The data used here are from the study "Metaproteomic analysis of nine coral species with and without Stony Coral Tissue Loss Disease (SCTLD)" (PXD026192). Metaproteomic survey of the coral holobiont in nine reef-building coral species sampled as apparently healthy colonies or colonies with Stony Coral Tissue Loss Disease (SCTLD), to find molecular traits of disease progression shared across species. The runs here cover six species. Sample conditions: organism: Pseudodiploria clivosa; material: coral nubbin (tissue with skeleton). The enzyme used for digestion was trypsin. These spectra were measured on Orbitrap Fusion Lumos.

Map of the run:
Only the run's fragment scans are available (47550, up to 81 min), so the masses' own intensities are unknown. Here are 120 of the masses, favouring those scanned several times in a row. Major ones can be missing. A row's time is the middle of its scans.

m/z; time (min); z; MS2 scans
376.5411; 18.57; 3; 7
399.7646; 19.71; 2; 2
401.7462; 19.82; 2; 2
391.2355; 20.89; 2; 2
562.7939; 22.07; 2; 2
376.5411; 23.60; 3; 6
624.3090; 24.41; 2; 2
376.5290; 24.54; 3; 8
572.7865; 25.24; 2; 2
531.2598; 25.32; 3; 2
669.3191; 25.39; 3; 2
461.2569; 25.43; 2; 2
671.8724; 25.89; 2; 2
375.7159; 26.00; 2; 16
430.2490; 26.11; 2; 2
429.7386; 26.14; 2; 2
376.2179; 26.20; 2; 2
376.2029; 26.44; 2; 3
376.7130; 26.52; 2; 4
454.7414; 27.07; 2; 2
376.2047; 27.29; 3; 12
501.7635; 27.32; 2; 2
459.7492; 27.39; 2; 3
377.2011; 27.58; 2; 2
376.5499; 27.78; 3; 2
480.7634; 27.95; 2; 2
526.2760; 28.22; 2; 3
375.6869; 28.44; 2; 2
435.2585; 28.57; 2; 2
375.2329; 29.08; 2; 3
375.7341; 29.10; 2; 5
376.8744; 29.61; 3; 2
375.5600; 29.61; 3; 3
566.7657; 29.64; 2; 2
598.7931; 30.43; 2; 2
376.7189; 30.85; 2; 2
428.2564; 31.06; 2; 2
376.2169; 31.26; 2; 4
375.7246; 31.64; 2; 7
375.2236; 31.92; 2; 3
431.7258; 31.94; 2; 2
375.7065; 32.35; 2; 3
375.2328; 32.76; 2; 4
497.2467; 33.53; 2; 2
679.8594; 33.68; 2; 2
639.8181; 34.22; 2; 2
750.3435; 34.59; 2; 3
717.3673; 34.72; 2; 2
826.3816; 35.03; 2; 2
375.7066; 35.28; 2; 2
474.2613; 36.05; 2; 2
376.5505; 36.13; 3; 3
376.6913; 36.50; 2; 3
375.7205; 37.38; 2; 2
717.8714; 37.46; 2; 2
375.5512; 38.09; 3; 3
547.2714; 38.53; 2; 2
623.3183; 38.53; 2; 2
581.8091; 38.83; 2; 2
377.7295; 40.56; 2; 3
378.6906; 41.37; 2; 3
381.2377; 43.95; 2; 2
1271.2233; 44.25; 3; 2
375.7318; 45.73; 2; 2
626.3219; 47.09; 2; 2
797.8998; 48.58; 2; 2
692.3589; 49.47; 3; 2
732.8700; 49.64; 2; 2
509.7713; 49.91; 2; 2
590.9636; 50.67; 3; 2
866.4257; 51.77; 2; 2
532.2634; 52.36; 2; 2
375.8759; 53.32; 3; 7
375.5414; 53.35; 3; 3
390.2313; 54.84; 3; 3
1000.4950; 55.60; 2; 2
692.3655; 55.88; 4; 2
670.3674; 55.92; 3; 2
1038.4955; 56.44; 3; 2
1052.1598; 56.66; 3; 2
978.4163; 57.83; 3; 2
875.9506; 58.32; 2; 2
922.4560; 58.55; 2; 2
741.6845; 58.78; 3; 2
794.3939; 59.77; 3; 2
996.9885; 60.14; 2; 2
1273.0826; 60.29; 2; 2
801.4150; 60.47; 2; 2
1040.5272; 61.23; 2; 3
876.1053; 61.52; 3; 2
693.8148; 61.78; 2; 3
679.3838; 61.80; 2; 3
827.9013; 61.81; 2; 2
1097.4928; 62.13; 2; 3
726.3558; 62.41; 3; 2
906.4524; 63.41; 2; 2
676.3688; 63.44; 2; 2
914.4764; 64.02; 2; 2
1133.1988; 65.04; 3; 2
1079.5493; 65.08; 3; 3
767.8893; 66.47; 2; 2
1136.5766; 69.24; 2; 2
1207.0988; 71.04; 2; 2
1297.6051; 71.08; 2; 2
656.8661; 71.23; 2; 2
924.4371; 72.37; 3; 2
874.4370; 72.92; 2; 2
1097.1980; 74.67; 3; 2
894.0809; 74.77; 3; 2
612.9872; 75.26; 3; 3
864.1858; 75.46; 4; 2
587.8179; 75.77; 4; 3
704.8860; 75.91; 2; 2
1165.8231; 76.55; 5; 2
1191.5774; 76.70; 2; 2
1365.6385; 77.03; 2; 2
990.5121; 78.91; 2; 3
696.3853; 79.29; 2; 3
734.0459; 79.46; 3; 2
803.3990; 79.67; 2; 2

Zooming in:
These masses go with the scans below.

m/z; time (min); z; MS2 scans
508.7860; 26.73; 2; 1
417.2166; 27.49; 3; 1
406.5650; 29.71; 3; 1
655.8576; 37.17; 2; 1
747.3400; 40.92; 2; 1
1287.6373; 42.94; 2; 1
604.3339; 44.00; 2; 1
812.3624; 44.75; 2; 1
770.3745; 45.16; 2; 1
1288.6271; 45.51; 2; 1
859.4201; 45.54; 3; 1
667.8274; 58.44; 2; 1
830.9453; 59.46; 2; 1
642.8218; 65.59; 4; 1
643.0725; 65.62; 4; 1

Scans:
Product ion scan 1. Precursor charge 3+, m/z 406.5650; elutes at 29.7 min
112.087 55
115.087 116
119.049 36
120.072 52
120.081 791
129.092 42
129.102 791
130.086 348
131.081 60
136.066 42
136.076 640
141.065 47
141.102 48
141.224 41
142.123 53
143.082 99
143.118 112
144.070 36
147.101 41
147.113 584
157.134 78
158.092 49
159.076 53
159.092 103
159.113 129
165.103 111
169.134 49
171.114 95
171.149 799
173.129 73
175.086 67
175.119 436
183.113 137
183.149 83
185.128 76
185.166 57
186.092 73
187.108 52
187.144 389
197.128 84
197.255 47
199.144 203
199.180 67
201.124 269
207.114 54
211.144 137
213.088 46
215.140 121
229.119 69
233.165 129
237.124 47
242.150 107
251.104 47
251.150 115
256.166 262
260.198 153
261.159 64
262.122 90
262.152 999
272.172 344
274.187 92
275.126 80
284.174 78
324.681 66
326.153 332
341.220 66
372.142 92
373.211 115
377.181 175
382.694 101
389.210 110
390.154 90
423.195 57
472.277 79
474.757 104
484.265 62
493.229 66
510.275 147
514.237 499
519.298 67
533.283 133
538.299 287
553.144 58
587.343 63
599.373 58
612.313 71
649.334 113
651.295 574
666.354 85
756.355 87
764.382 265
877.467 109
Call: VVAALLHHDSR (confident)
Fragment assignments:
112.087,Imm-R-NH3
158.092,y_1-NH3
171.149,a_2
175.119,y_1
199.144,b_2
242.150,VAA internal
256.166,AAL internal
262.152,y_2
326.153,y_5(2+)
341.220,b_4
377.181,y_3
382.694,y_6(2+)
390.154,HHD internal
474.757,y_8(2+)
510.275,y_9(2+)
514.237,y_4
651.295,y_5
764.382,y_6
877.467,y_7

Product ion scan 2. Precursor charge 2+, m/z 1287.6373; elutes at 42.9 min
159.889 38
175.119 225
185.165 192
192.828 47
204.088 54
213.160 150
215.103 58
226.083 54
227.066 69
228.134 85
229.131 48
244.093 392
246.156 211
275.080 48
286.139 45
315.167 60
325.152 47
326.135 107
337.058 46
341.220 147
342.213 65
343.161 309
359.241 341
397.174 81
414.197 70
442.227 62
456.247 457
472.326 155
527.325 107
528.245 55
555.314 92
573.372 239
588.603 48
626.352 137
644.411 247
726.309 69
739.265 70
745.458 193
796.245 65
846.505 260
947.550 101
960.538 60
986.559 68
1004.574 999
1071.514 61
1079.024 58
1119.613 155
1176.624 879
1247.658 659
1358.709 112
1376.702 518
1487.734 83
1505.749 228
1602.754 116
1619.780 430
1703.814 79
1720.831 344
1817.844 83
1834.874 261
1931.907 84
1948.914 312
Call: LVQDVANNTNEEAGDGTTTATILAR (confident)
Fragment assignments:
175.119,y_1
185.165,a_2
213.160,b_2
215.103,DV internal
228.134,VQ internal
229.131,y_2-NH3
244.093,QD internal
246.156,y_2
286.139,DVA internal
341.220,b_3
342.213,y_3-NH3
343.161,VQD internal
359.241,y_3
414.197,QDVA internal
442.227,VQDV internal
456.247,b_4
472.326,y_4
555.314,b_5
573.372,y_5
626.352,b_6
644.411,y_6
745.458,y_7
846.505,y_8
947.550,y_9
986.559,y_10-H2O
1004.574,y_10
1119.613,y_11
1176.624,y_12
1247.658,y_13
1376.702,y_14
1487.734,y_15-H2O
1505.749,y_15
1602.754,y_16-NH3
1619.780,y_16
1703.814,y_17-NH3
1720.831,y_17
1817.844,y_18-NH3
1834.874,y_18
1931.907,y_19-NH3
1948.914,y_19

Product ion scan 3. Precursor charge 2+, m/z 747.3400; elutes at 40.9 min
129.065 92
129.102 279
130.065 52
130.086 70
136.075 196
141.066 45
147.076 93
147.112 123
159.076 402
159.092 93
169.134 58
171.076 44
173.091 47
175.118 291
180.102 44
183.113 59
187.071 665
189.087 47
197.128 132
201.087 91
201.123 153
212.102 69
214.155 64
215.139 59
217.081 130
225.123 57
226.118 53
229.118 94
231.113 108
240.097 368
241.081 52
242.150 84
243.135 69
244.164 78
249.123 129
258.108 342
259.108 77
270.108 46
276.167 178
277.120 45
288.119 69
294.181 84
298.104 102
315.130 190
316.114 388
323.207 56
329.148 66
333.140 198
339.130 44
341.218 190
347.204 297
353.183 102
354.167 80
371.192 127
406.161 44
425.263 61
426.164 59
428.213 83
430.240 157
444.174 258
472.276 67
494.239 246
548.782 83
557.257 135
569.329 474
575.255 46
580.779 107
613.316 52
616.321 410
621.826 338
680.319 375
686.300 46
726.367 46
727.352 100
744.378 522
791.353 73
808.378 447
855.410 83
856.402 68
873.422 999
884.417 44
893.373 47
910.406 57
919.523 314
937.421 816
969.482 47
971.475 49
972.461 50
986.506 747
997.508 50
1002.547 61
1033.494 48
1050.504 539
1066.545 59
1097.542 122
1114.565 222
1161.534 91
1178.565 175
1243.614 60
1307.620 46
Call: DAEQLEQWM(ox)ATR (confident)
Fragment assignments:
159.076,a_2
159.092,Imm-W
175.118,y_1
187.071,b_2
276.167,y_2
288.119,a_3
298.104,b_3-H2O
316.114,b_3
329.148,AEQ internal
347.204,y_3
353.183,EQL-H2O internal
371.192,EQL internal
426.164,b_4-H2O
430.240,y_4-CH4SO
444.174,b_4
494.239,y_4
557.257,b_5
580.779,y_9-H2O(2+)
616.321,y_5-CH4SO
680.319,y_5
686.300,b_6
744.378,y_6-CH4SO
791.353,y_6-NH3
808.378,y_6
873.422,y_7-CH4SO
937.421,y_7
986.506,y_8-CH4SO
1050.504,y_8
1114.565,y_9-CH4SO
1161.534,y_9-NH3
1178.565,y_9
1243.614,y_10-CH4SO

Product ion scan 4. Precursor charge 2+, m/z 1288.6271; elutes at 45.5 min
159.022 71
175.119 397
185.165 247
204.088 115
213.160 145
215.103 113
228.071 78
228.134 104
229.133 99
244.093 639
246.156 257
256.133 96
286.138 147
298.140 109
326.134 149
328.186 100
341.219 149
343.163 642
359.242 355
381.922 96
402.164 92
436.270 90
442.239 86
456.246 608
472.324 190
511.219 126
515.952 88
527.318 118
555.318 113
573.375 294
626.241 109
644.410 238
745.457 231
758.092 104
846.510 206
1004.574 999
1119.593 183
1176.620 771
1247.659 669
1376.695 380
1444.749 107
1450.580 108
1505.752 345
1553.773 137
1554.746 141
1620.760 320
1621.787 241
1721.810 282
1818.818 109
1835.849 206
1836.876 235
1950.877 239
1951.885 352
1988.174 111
Relative to scan 2, the neutral mass is about 1.98 Da heavier. Shared peaks include scan 2's y_7, y_8, y_10, y_11, y_12, y_13, y_14 and y_15. Moved by the same mass: scan 2's y_19 to 1950.877.
Call: LVQDVAN(deam)NTN(deam)EEAGDGTTTATILAR (tentative); else LVQDVANN(deam)TN(deam)EEAGDGTTTATILAR (doubtful); else LVQDVANNTN(deam)EEAGDGTTTATILAR picked at isotope +1 (doubtful)
Fragment assignments, assuming the first:
175.119,y_1
185.165,a_2
213.160,b_2
215.103,DV internal
228.134,VQ internal
229.133,y_2-NH3
244.093,QD internal
246.156,y_2
286.138,DVA internal
341.219,b_3
343.163,VQD internal
359.242,y_3
402.164,AN(deam)NT internal
456.246,b_4
472.324,y_4
527.318,a_5
555.318,b_5
573.375,y_5
644.410,y_6
745.457,y_7
846.510,y_8
1004.574,y_10
1119.593,y_11
1176.620,y_12
1247.659,y_13
1376.695,y_14
1505.752,y_15
1620.760,y_16
1721.810,y_17
1818.818,y_18-NH3
1835.849,y_18
1950.877,y_19
1951.885,y_19 M+1

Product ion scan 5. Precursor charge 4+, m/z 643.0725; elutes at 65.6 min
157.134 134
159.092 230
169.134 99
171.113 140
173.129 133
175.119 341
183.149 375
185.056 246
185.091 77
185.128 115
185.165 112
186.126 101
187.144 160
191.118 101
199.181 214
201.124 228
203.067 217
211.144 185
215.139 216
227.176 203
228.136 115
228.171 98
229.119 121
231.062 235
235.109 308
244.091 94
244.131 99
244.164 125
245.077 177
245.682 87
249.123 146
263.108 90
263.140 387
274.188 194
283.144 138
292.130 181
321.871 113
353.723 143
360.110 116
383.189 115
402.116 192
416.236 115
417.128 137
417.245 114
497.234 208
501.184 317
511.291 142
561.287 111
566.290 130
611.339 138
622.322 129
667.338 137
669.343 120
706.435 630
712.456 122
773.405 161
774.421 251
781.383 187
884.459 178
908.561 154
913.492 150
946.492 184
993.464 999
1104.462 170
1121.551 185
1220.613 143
Call: DDEFTHLYTLIVKPDNTYEVR picked at isotope +1 (confident)
Fragment assignments:
175.119,y_1
203.067,a_2
231.062,b_2
274.188,y_2
360.110,b_3
497.234,y_8(2+)
561.287,y_9(2+)
566.290,y_4
667.338,y_5
774.421,y_13(2+)
781.383,y_6
993.464,y_8
1104.462,b_9-H2O
1121.551,y_9
1220.613,y_10

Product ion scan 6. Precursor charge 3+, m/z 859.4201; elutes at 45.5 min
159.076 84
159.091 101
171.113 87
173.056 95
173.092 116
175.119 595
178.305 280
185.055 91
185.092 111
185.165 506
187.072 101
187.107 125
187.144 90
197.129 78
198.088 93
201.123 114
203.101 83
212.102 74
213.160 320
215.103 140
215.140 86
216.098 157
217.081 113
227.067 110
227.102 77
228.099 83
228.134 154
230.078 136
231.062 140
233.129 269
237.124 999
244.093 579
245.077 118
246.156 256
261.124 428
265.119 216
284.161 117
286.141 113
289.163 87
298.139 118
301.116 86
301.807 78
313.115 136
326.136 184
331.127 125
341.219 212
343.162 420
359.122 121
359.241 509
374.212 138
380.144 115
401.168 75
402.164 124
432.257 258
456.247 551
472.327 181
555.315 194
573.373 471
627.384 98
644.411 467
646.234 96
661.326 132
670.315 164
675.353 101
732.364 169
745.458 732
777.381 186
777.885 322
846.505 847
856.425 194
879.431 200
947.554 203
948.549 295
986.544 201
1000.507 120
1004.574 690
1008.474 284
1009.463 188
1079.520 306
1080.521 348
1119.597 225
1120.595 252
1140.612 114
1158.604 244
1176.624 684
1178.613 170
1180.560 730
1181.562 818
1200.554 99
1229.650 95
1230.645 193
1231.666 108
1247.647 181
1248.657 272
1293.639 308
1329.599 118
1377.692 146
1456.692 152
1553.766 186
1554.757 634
Call: LVQDVAN(deam)N(deam)TNEEAGDGTTTATILAR (doubtful); else LVQDVAN(deam)NTN(deam)EEAGDGTTTATILAR (doubtful); else LVQDVANN(deam)TN(deam)EEAGDGTTTATILAR (doubtful); else LVQDVAN(deam)NTNEEAGDGTTTATILAR picked at isotope +1 (doubtful)
Fragment assignments, assuming the first:
175.119,y_1
185.165,a_2
213.160,b_2
230.078,GDG internal
244.093,AGD internal
246.156,y_2
286.141,DVA internal
301.116,AGDG internal
313.115,N(deam)TN-H2O internal
331.127,N(deam)TN internal
341.219,b_3
343.162,VQD internal
359.241,y_3
401.168,DVAN(deam) internal
456.247,b_4
472.327,y_4
555.315,b_5
573.373,y_5
627.384,y_6-NH3
644.411,y_6
745.458,y_7
846.505,y_8
947.554,y_9
1004.574,y_10
1119.597,y_11
1120.595,y_11 M+1
1158.604,y_12-H2O
1176.624,y_12
1229.650,y_13-H2O
1230.645,y_13-NH3

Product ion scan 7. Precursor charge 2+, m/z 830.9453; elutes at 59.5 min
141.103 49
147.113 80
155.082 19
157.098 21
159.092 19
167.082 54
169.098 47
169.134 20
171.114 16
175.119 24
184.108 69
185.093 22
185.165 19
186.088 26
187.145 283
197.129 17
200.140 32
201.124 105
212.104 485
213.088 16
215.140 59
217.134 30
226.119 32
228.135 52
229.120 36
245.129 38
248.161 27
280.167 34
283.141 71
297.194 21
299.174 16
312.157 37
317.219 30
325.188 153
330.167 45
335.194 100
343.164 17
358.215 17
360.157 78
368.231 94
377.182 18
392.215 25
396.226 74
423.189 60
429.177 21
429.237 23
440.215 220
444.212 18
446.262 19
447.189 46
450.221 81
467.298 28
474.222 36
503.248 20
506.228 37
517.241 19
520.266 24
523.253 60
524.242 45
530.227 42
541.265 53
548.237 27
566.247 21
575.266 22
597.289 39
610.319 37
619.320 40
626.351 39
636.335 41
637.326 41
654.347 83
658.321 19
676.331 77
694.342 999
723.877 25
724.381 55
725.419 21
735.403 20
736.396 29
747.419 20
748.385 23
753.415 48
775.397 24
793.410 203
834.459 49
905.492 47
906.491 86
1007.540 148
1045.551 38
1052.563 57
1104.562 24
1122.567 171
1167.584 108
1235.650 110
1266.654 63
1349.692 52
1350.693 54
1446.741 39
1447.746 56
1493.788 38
Call: TIPNLDTLVPFDSTK (confident)
Fragment assignments:
147.113,y_1
184.108,PN-CO internal
187.145,a_2
197.129,b_2-H2O
200.140,NL-CO internal
201.124,LD-CO internal
212.104,PN internal
215.140,b_2
217.134,PF-CO internal
228.135,NL internal
229.120,LD internal
245.129,PF internal
248.161,y_2
312.157,LDT-H2O internal
325.188,IPN internal
330.167,LDT internal
335.194,y_3
343.164,NLD internal
360.157,PFD internal
429.237,DTLV internal
440.215,PNLD internal
444.212,NLDT internal
447.189,PFDS internal
450.221,y_4
541.265,PNLDT internal
548.237,PFDST internal
597.289,y_5
626.351,a_6
636.335,b_6-H2O
637.326,b_6-NH3
654.347,b_6
676.331,y_6-H2O
694.342,y_6
723.877,y_13(2+)
775.397,y_7-H2O
793.410,y_7
906.491,y_8
1007.540,y_9
1104.562,y_10-H2O
1122.567,y_10
1235.650,y_11
1349.692,y_12
1350.693,y_12 M+1
1446.741,y_13
1447.746,y_13 M+1

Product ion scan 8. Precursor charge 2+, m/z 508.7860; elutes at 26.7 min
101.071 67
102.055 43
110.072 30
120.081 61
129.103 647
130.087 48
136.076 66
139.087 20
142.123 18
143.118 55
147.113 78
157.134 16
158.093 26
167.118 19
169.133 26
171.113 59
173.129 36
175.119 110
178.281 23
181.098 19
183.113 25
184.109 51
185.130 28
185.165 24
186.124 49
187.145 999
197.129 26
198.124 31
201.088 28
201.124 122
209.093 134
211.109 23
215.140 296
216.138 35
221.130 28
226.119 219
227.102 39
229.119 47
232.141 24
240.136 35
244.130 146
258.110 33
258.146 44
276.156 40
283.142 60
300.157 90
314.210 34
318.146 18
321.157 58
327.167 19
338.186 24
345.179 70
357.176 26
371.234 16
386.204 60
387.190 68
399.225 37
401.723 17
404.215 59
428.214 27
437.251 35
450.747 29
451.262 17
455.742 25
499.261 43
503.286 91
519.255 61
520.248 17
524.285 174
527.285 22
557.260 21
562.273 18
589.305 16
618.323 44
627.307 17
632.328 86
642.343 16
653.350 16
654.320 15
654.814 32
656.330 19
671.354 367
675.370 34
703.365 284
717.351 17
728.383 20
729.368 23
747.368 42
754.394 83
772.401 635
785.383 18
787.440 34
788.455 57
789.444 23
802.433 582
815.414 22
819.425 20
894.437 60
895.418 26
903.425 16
Call: TIVAEVQEK (confident)
Fragment assignments:
101.071,Imm-Q
102.055,Imm-E
129.103,y_1-H2O
130.087,y_1-NH3
147.113,y_1
187.145,a_2
197.129,b_2-H2O
215.140,b_2
258.146,y_2-H2O
276.156,y_2
300.157,VAE internal
314.210,b_3
357.176,EVQ internal
386.204,y_3-H2O
387.190,y_3-NH3
399.225,VAEV internal
401.723,y_7(2+)
404.215,y_3
428.214,AEVQ internal
503.286,y_4
632.328,y_5
703.365,y_6
802.433,y_7

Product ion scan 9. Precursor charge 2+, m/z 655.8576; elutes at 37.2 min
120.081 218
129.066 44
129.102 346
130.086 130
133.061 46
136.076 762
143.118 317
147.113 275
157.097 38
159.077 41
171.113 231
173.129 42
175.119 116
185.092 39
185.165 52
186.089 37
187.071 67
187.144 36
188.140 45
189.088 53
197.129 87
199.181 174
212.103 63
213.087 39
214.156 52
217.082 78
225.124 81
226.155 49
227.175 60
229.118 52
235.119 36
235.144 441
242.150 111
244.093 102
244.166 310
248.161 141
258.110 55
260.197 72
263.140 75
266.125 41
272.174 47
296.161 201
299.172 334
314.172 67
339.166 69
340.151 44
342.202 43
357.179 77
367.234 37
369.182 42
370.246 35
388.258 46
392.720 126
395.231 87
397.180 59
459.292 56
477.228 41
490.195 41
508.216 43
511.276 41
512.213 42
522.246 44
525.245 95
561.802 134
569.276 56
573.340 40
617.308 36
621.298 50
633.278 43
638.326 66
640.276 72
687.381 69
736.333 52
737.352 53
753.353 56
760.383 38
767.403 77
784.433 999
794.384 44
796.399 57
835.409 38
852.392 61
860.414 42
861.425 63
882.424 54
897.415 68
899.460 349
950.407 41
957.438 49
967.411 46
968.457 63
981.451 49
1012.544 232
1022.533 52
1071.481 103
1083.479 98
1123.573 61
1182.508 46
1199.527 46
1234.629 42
Call: GLQLDPNNAQLK (confident)
Fragment assignments:
129.102,y_1-H2O
130.086,y_1-NH3
143.118,a_2
147.113,y_1
171.113,b_2
260.197,y_2
299.172,b_3
357.179,QLD internal
370.246,y_3-H2O
388.258,y_3
392.720,y_7(2+)
395.231,b_4-NH3
459.292,y_4
525.245,PNNAQ internal
561.802,y_10-H2O(2+)
573.340,y_5
638.326,PNNAQL internal
687.381,y_6
767.403,y_7-NH3
784.433,y_7
899.460,y_8
1012.544,y_9
1123.573,y_10-NH3

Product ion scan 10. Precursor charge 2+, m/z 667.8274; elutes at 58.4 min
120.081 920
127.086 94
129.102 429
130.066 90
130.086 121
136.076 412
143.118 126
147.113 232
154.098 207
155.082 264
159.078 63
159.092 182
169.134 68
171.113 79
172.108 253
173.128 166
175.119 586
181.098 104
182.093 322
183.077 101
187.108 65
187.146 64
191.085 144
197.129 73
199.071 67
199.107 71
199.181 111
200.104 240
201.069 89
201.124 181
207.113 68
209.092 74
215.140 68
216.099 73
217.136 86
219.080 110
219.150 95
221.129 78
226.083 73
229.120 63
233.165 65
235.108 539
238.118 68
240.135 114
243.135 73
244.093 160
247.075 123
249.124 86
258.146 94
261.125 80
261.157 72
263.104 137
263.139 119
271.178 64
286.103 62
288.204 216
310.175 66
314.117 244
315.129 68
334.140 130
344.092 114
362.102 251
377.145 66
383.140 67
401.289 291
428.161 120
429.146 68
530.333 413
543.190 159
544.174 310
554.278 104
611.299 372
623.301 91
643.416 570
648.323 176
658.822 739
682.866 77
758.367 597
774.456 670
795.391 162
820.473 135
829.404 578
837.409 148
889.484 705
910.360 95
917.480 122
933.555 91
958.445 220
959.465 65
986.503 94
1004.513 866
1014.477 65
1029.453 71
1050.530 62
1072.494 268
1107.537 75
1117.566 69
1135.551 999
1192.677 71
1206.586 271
Call: QAMDDMLEILR (confident)
Fragment assignments:
172.108,a_2
175.119,y_1
182.093,b_2-H2O
183.077,b_2-NH3
200.104,b_2
215.140,LE-CO internal
219.080,MD-CO internal
243.135,LE internal
247.075,MD internal
271.178,y_2-NH3
288.204,y_2
314.117,b_3-NH3
362.102,MDD internal
401.289,y_3
428.161,b_4-H2O
429.146,b_4-NH3
530.333,y_4
543.190,b_5-H2O
544.174,b_5-NH3
643.416,y_5
658.822,precursor-H2O(2+)
774.456,y_6
889.484,y_7
986.503,y_8-H2O
1004.513,y_8
1135.551,y_9
1206.586,y_10

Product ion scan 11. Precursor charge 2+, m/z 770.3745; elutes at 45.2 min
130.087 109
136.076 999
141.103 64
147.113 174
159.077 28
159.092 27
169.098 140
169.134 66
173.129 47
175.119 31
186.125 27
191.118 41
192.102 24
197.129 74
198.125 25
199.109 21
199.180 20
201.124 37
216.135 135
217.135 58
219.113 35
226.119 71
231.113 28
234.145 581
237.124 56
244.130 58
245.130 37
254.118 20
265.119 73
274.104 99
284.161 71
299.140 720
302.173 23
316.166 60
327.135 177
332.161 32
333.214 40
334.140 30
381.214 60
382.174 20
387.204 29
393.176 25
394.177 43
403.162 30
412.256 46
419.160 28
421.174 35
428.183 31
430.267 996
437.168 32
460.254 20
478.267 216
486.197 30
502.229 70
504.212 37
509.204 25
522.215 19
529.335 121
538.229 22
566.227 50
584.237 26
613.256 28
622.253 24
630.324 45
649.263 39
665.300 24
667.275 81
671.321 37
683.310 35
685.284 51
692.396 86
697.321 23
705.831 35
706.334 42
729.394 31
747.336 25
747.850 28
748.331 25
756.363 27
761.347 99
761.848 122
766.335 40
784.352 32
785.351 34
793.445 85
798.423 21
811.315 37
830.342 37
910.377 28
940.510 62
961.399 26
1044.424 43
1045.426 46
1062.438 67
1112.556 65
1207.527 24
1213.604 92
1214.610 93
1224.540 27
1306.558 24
Call: YYTGN(deam)FTYVPVSK (confident)
Fragment assignments:
130.087,y_1-NH3
136.076,Imm-Y
147.113,y_1
159.077,TG internal
169.134,VP-CO internal
197.129,VP internal
216.135,y_2-H2O
234.145,y_2
237.124,YT-CO internal
265.119,YT internal
274.104,TGN(deam) internal
284.161,PVS internal
299.140,a_2
327.135,b_2
333.214,y_3
412.256,y_4-H2O
421.174,TGN(deam)F internal
428.183,b_3
430.267,y_4
437.168,YTGN(deam) internal
529.335,y_5
692.396,y_6
793.445,y_7
830.342,b_7-H2O
940.510,y_8
1112.556,y_10
1207.527,b_10
1213.604,y_11
1214.610,y_11 M+1

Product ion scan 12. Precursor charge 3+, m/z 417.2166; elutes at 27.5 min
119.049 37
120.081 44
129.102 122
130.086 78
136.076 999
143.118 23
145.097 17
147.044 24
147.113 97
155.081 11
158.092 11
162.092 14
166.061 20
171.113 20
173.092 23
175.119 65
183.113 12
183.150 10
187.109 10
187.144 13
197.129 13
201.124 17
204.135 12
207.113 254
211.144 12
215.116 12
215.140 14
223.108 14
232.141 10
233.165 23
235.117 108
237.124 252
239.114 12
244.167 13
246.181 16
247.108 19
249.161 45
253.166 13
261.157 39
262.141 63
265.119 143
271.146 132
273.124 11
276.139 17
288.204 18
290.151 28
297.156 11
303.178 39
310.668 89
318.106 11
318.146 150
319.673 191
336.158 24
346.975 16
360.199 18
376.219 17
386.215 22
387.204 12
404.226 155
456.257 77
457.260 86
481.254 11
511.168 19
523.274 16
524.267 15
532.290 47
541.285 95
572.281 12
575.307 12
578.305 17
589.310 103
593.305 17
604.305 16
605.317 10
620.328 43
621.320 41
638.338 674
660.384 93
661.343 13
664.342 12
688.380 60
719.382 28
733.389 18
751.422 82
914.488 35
Call: YATYLPHTAGR (confident)
Fragment assignments:
136.076,Imm-Y
145.097,AT-CO internal
155.081,AT-H2O internal
158.092,y_1-NH3
173.092,AT internal
175.119,y_1
183.150,LP-CO internal
207.113,a_2
211.144,LP internal
215.116,y_2-NH3
232.141,y_2
235.117,PH internal
237.124,TY-CO internal
239.114,HT internal
247.108,TY-H2O internal
262.141,y_5-H2O(2+)
265.119,TY internal
271.146,y_5(2+)
303.178,y_3
310.668,y_6-H2O(2+)
318.146,b_3-H2O
319.673,y_6(2+)
336.158,b_3
376.219,y_7(2+)
386.215,y_4-H2O
387.204,y_4-NH3
404.226,y_4
523.274,y_5-H2O
541.285,y_5
620.328,y_6-H2O
638.338,y_6
751.422,y_7
914.488,y_8

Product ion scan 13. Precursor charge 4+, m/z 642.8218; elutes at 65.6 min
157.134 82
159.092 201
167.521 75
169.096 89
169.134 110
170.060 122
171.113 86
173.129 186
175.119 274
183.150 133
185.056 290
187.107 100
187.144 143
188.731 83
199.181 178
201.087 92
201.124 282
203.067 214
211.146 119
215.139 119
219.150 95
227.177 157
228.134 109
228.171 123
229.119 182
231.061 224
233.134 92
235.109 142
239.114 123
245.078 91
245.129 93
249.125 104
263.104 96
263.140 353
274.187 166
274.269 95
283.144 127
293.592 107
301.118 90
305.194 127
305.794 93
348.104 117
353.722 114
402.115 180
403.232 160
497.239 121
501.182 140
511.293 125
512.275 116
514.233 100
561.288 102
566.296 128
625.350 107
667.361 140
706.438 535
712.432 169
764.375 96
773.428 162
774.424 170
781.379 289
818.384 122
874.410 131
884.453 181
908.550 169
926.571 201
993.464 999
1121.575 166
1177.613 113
Call: DDEFTHLYTLIVKPDNTYEVR (confident)
Fragment assignments:
175.119,y_1
203.067,a_2
231.061,b_2
274.187,y_2
403.232,y_3
497.239,y_8(2+)
561.288,y_9(2+)
566.296,y_4
667.361,y_11(2+)
774.424,y_13(2+)
781.379,y_6
993.464,y_8
1121.575,y_9

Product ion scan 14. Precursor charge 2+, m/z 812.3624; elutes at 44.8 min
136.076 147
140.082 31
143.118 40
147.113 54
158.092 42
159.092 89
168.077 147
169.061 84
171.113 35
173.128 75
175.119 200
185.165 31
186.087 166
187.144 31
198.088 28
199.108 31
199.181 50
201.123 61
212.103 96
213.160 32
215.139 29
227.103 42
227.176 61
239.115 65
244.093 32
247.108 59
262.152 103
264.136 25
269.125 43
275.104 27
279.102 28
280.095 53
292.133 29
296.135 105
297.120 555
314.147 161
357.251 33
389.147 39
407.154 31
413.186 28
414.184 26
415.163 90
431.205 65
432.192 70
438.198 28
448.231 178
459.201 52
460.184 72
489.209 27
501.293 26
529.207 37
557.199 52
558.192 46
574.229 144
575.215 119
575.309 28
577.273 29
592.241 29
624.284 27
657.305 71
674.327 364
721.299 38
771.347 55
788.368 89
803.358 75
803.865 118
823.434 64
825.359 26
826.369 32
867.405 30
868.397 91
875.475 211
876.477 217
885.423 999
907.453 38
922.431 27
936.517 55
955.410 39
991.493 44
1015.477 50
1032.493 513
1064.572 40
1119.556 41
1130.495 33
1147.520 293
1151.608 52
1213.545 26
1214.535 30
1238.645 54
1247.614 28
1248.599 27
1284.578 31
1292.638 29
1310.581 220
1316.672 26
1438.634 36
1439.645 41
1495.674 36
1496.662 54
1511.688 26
Call: QGQYDFPNPEWSR (confident)
Fragment assignments:
136.076,Imm-Y
158.092,a_2
159.092,Imm-W
168.077,b_2-H2O
169.061,b_2-NH3
175.119,y_1
186.087,b_2
199.108,PE-CO internal
212.103,PN internal
227.103,PE internal
262.152,y_2
296.135,b_3-H2O
297.120,b_3-NH3
314.147,b_3
407.154,QYD internal
413.186,PEW internal
431.205,y_3-NH3
438.198,PNPE internal
448.231,y_3
459.201,b_4-H2O
460.184,b_4-NH3
574.229,b_5-H2O
575.215,b_5-NH3
577.273,y_4
592.241,b_5
657.305,y_5-NH3
674.327,y_5
721.299,b_6-H2O
771.347,y_6-NH3
788.368,y_6
803.358,precursor-H2O(2+)
803.865,precursor-H2O(2+) M+1
867.405,y_7-H2O
868.397,y_7-NH3
885.423,y_7
1032.493,y_8
1130.495,y_9-NH3
1147.520,y_9
1310.581,y_10
1438.634,y_11
1439.645,y_11 M+1
1495.674,y_12

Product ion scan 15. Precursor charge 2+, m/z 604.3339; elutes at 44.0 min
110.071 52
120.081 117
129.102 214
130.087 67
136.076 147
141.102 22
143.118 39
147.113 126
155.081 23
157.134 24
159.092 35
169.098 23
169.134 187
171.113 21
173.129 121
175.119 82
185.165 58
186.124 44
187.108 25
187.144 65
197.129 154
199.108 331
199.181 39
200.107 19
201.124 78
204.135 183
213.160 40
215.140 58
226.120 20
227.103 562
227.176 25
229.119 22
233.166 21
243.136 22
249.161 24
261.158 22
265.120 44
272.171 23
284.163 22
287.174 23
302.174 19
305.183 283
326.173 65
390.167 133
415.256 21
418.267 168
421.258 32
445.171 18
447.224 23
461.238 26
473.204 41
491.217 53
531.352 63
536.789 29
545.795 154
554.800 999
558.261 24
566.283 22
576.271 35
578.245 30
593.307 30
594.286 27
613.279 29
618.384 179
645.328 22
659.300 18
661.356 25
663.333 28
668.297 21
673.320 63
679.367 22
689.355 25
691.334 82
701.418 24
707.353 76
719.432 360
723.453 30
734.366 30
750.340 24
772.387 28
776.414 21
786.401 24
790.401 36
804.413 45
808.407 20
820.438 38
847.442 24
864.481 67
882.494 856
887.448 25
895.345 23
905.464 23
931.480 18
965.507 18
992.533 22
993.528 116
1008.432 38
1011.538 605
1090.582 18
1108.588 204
Call: VPEYTSLLTGK (confident)
Fragment assignments:
129.102,y_1-H2O
130.087,y_1-NH3
136.076,Imm-Y
147.113,y_1
169.134,a_2
173.129,SL-CO internal
186.124,y_2-H2O
187.108,y_2-NH3
187.144,LT-CO internal
197.129,b_2
199.108,PE-CO internal
199.181,LL-CO internal
201.124,SL internal
204.135,y_2
215.140,LT internal
227.103,PE internal
227.176,LL internal
265.120,YT internal
284.163,TSL-H2O internal
287.174,y_3-H2O
302.174,TSL internal
305.183,y_3
326.173,b_3
390.167,PEY internal
415.256,TSLL internal
418.267,y_4
491.217,PEYT internal
531.352,y_5
545.795,y_10-H2O(2+)
554.800,y_10(2+)
578.245,PEYTS internal
618.384,y_6
659.300,b_6-H2O
691.334,PEYTSL internal
701.418,y_7-H2O
719.432,y_7
772.387,b_7-H2O
790.401,b_7
864.481,y_8-H2O
882.494,y_8
993.528,y_9-H2O
1011.538,y_9
1090.582,y_10-H2O
1108.588,y_10

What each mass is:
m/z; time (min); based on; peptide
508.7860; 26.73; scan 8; TIVAEVQEK
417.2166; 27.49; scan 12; YATYLPHTAGR
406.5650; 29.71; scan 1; VVAALLHHDSR
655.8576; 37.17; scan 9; GLQLDPNNAQLK
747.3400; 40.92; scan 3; DAEQLEQWM(ox)ATR
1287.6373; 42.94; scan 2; LVQDVANNTNEEAGDGTTTATILAR
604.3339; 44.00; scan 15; VPEYTSLLTGK
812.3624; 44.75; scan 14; QGQYDFPNPEWSR
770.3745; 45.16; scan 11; YYTGN(deam)FTYVPVSK
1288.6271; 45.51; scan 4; LVQDVAN(deam)NTN(deam)EEAGDGTTTATILAR (modification uncertain)
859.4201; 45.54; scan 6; LVQDVAN(deam)N(deam)TNEEAGDGTTTATILAR (modification uncertain)
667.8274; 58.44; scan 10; QAMDDMLEILR
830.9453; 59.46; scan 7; TIPNLDTLVPFDSTK
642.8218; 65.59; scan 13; DDEFTHLYTLIVKPDNTYEVR
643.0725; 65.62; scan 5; DDEFTHLYTLIVKPDNTYEVR picked at isotope +1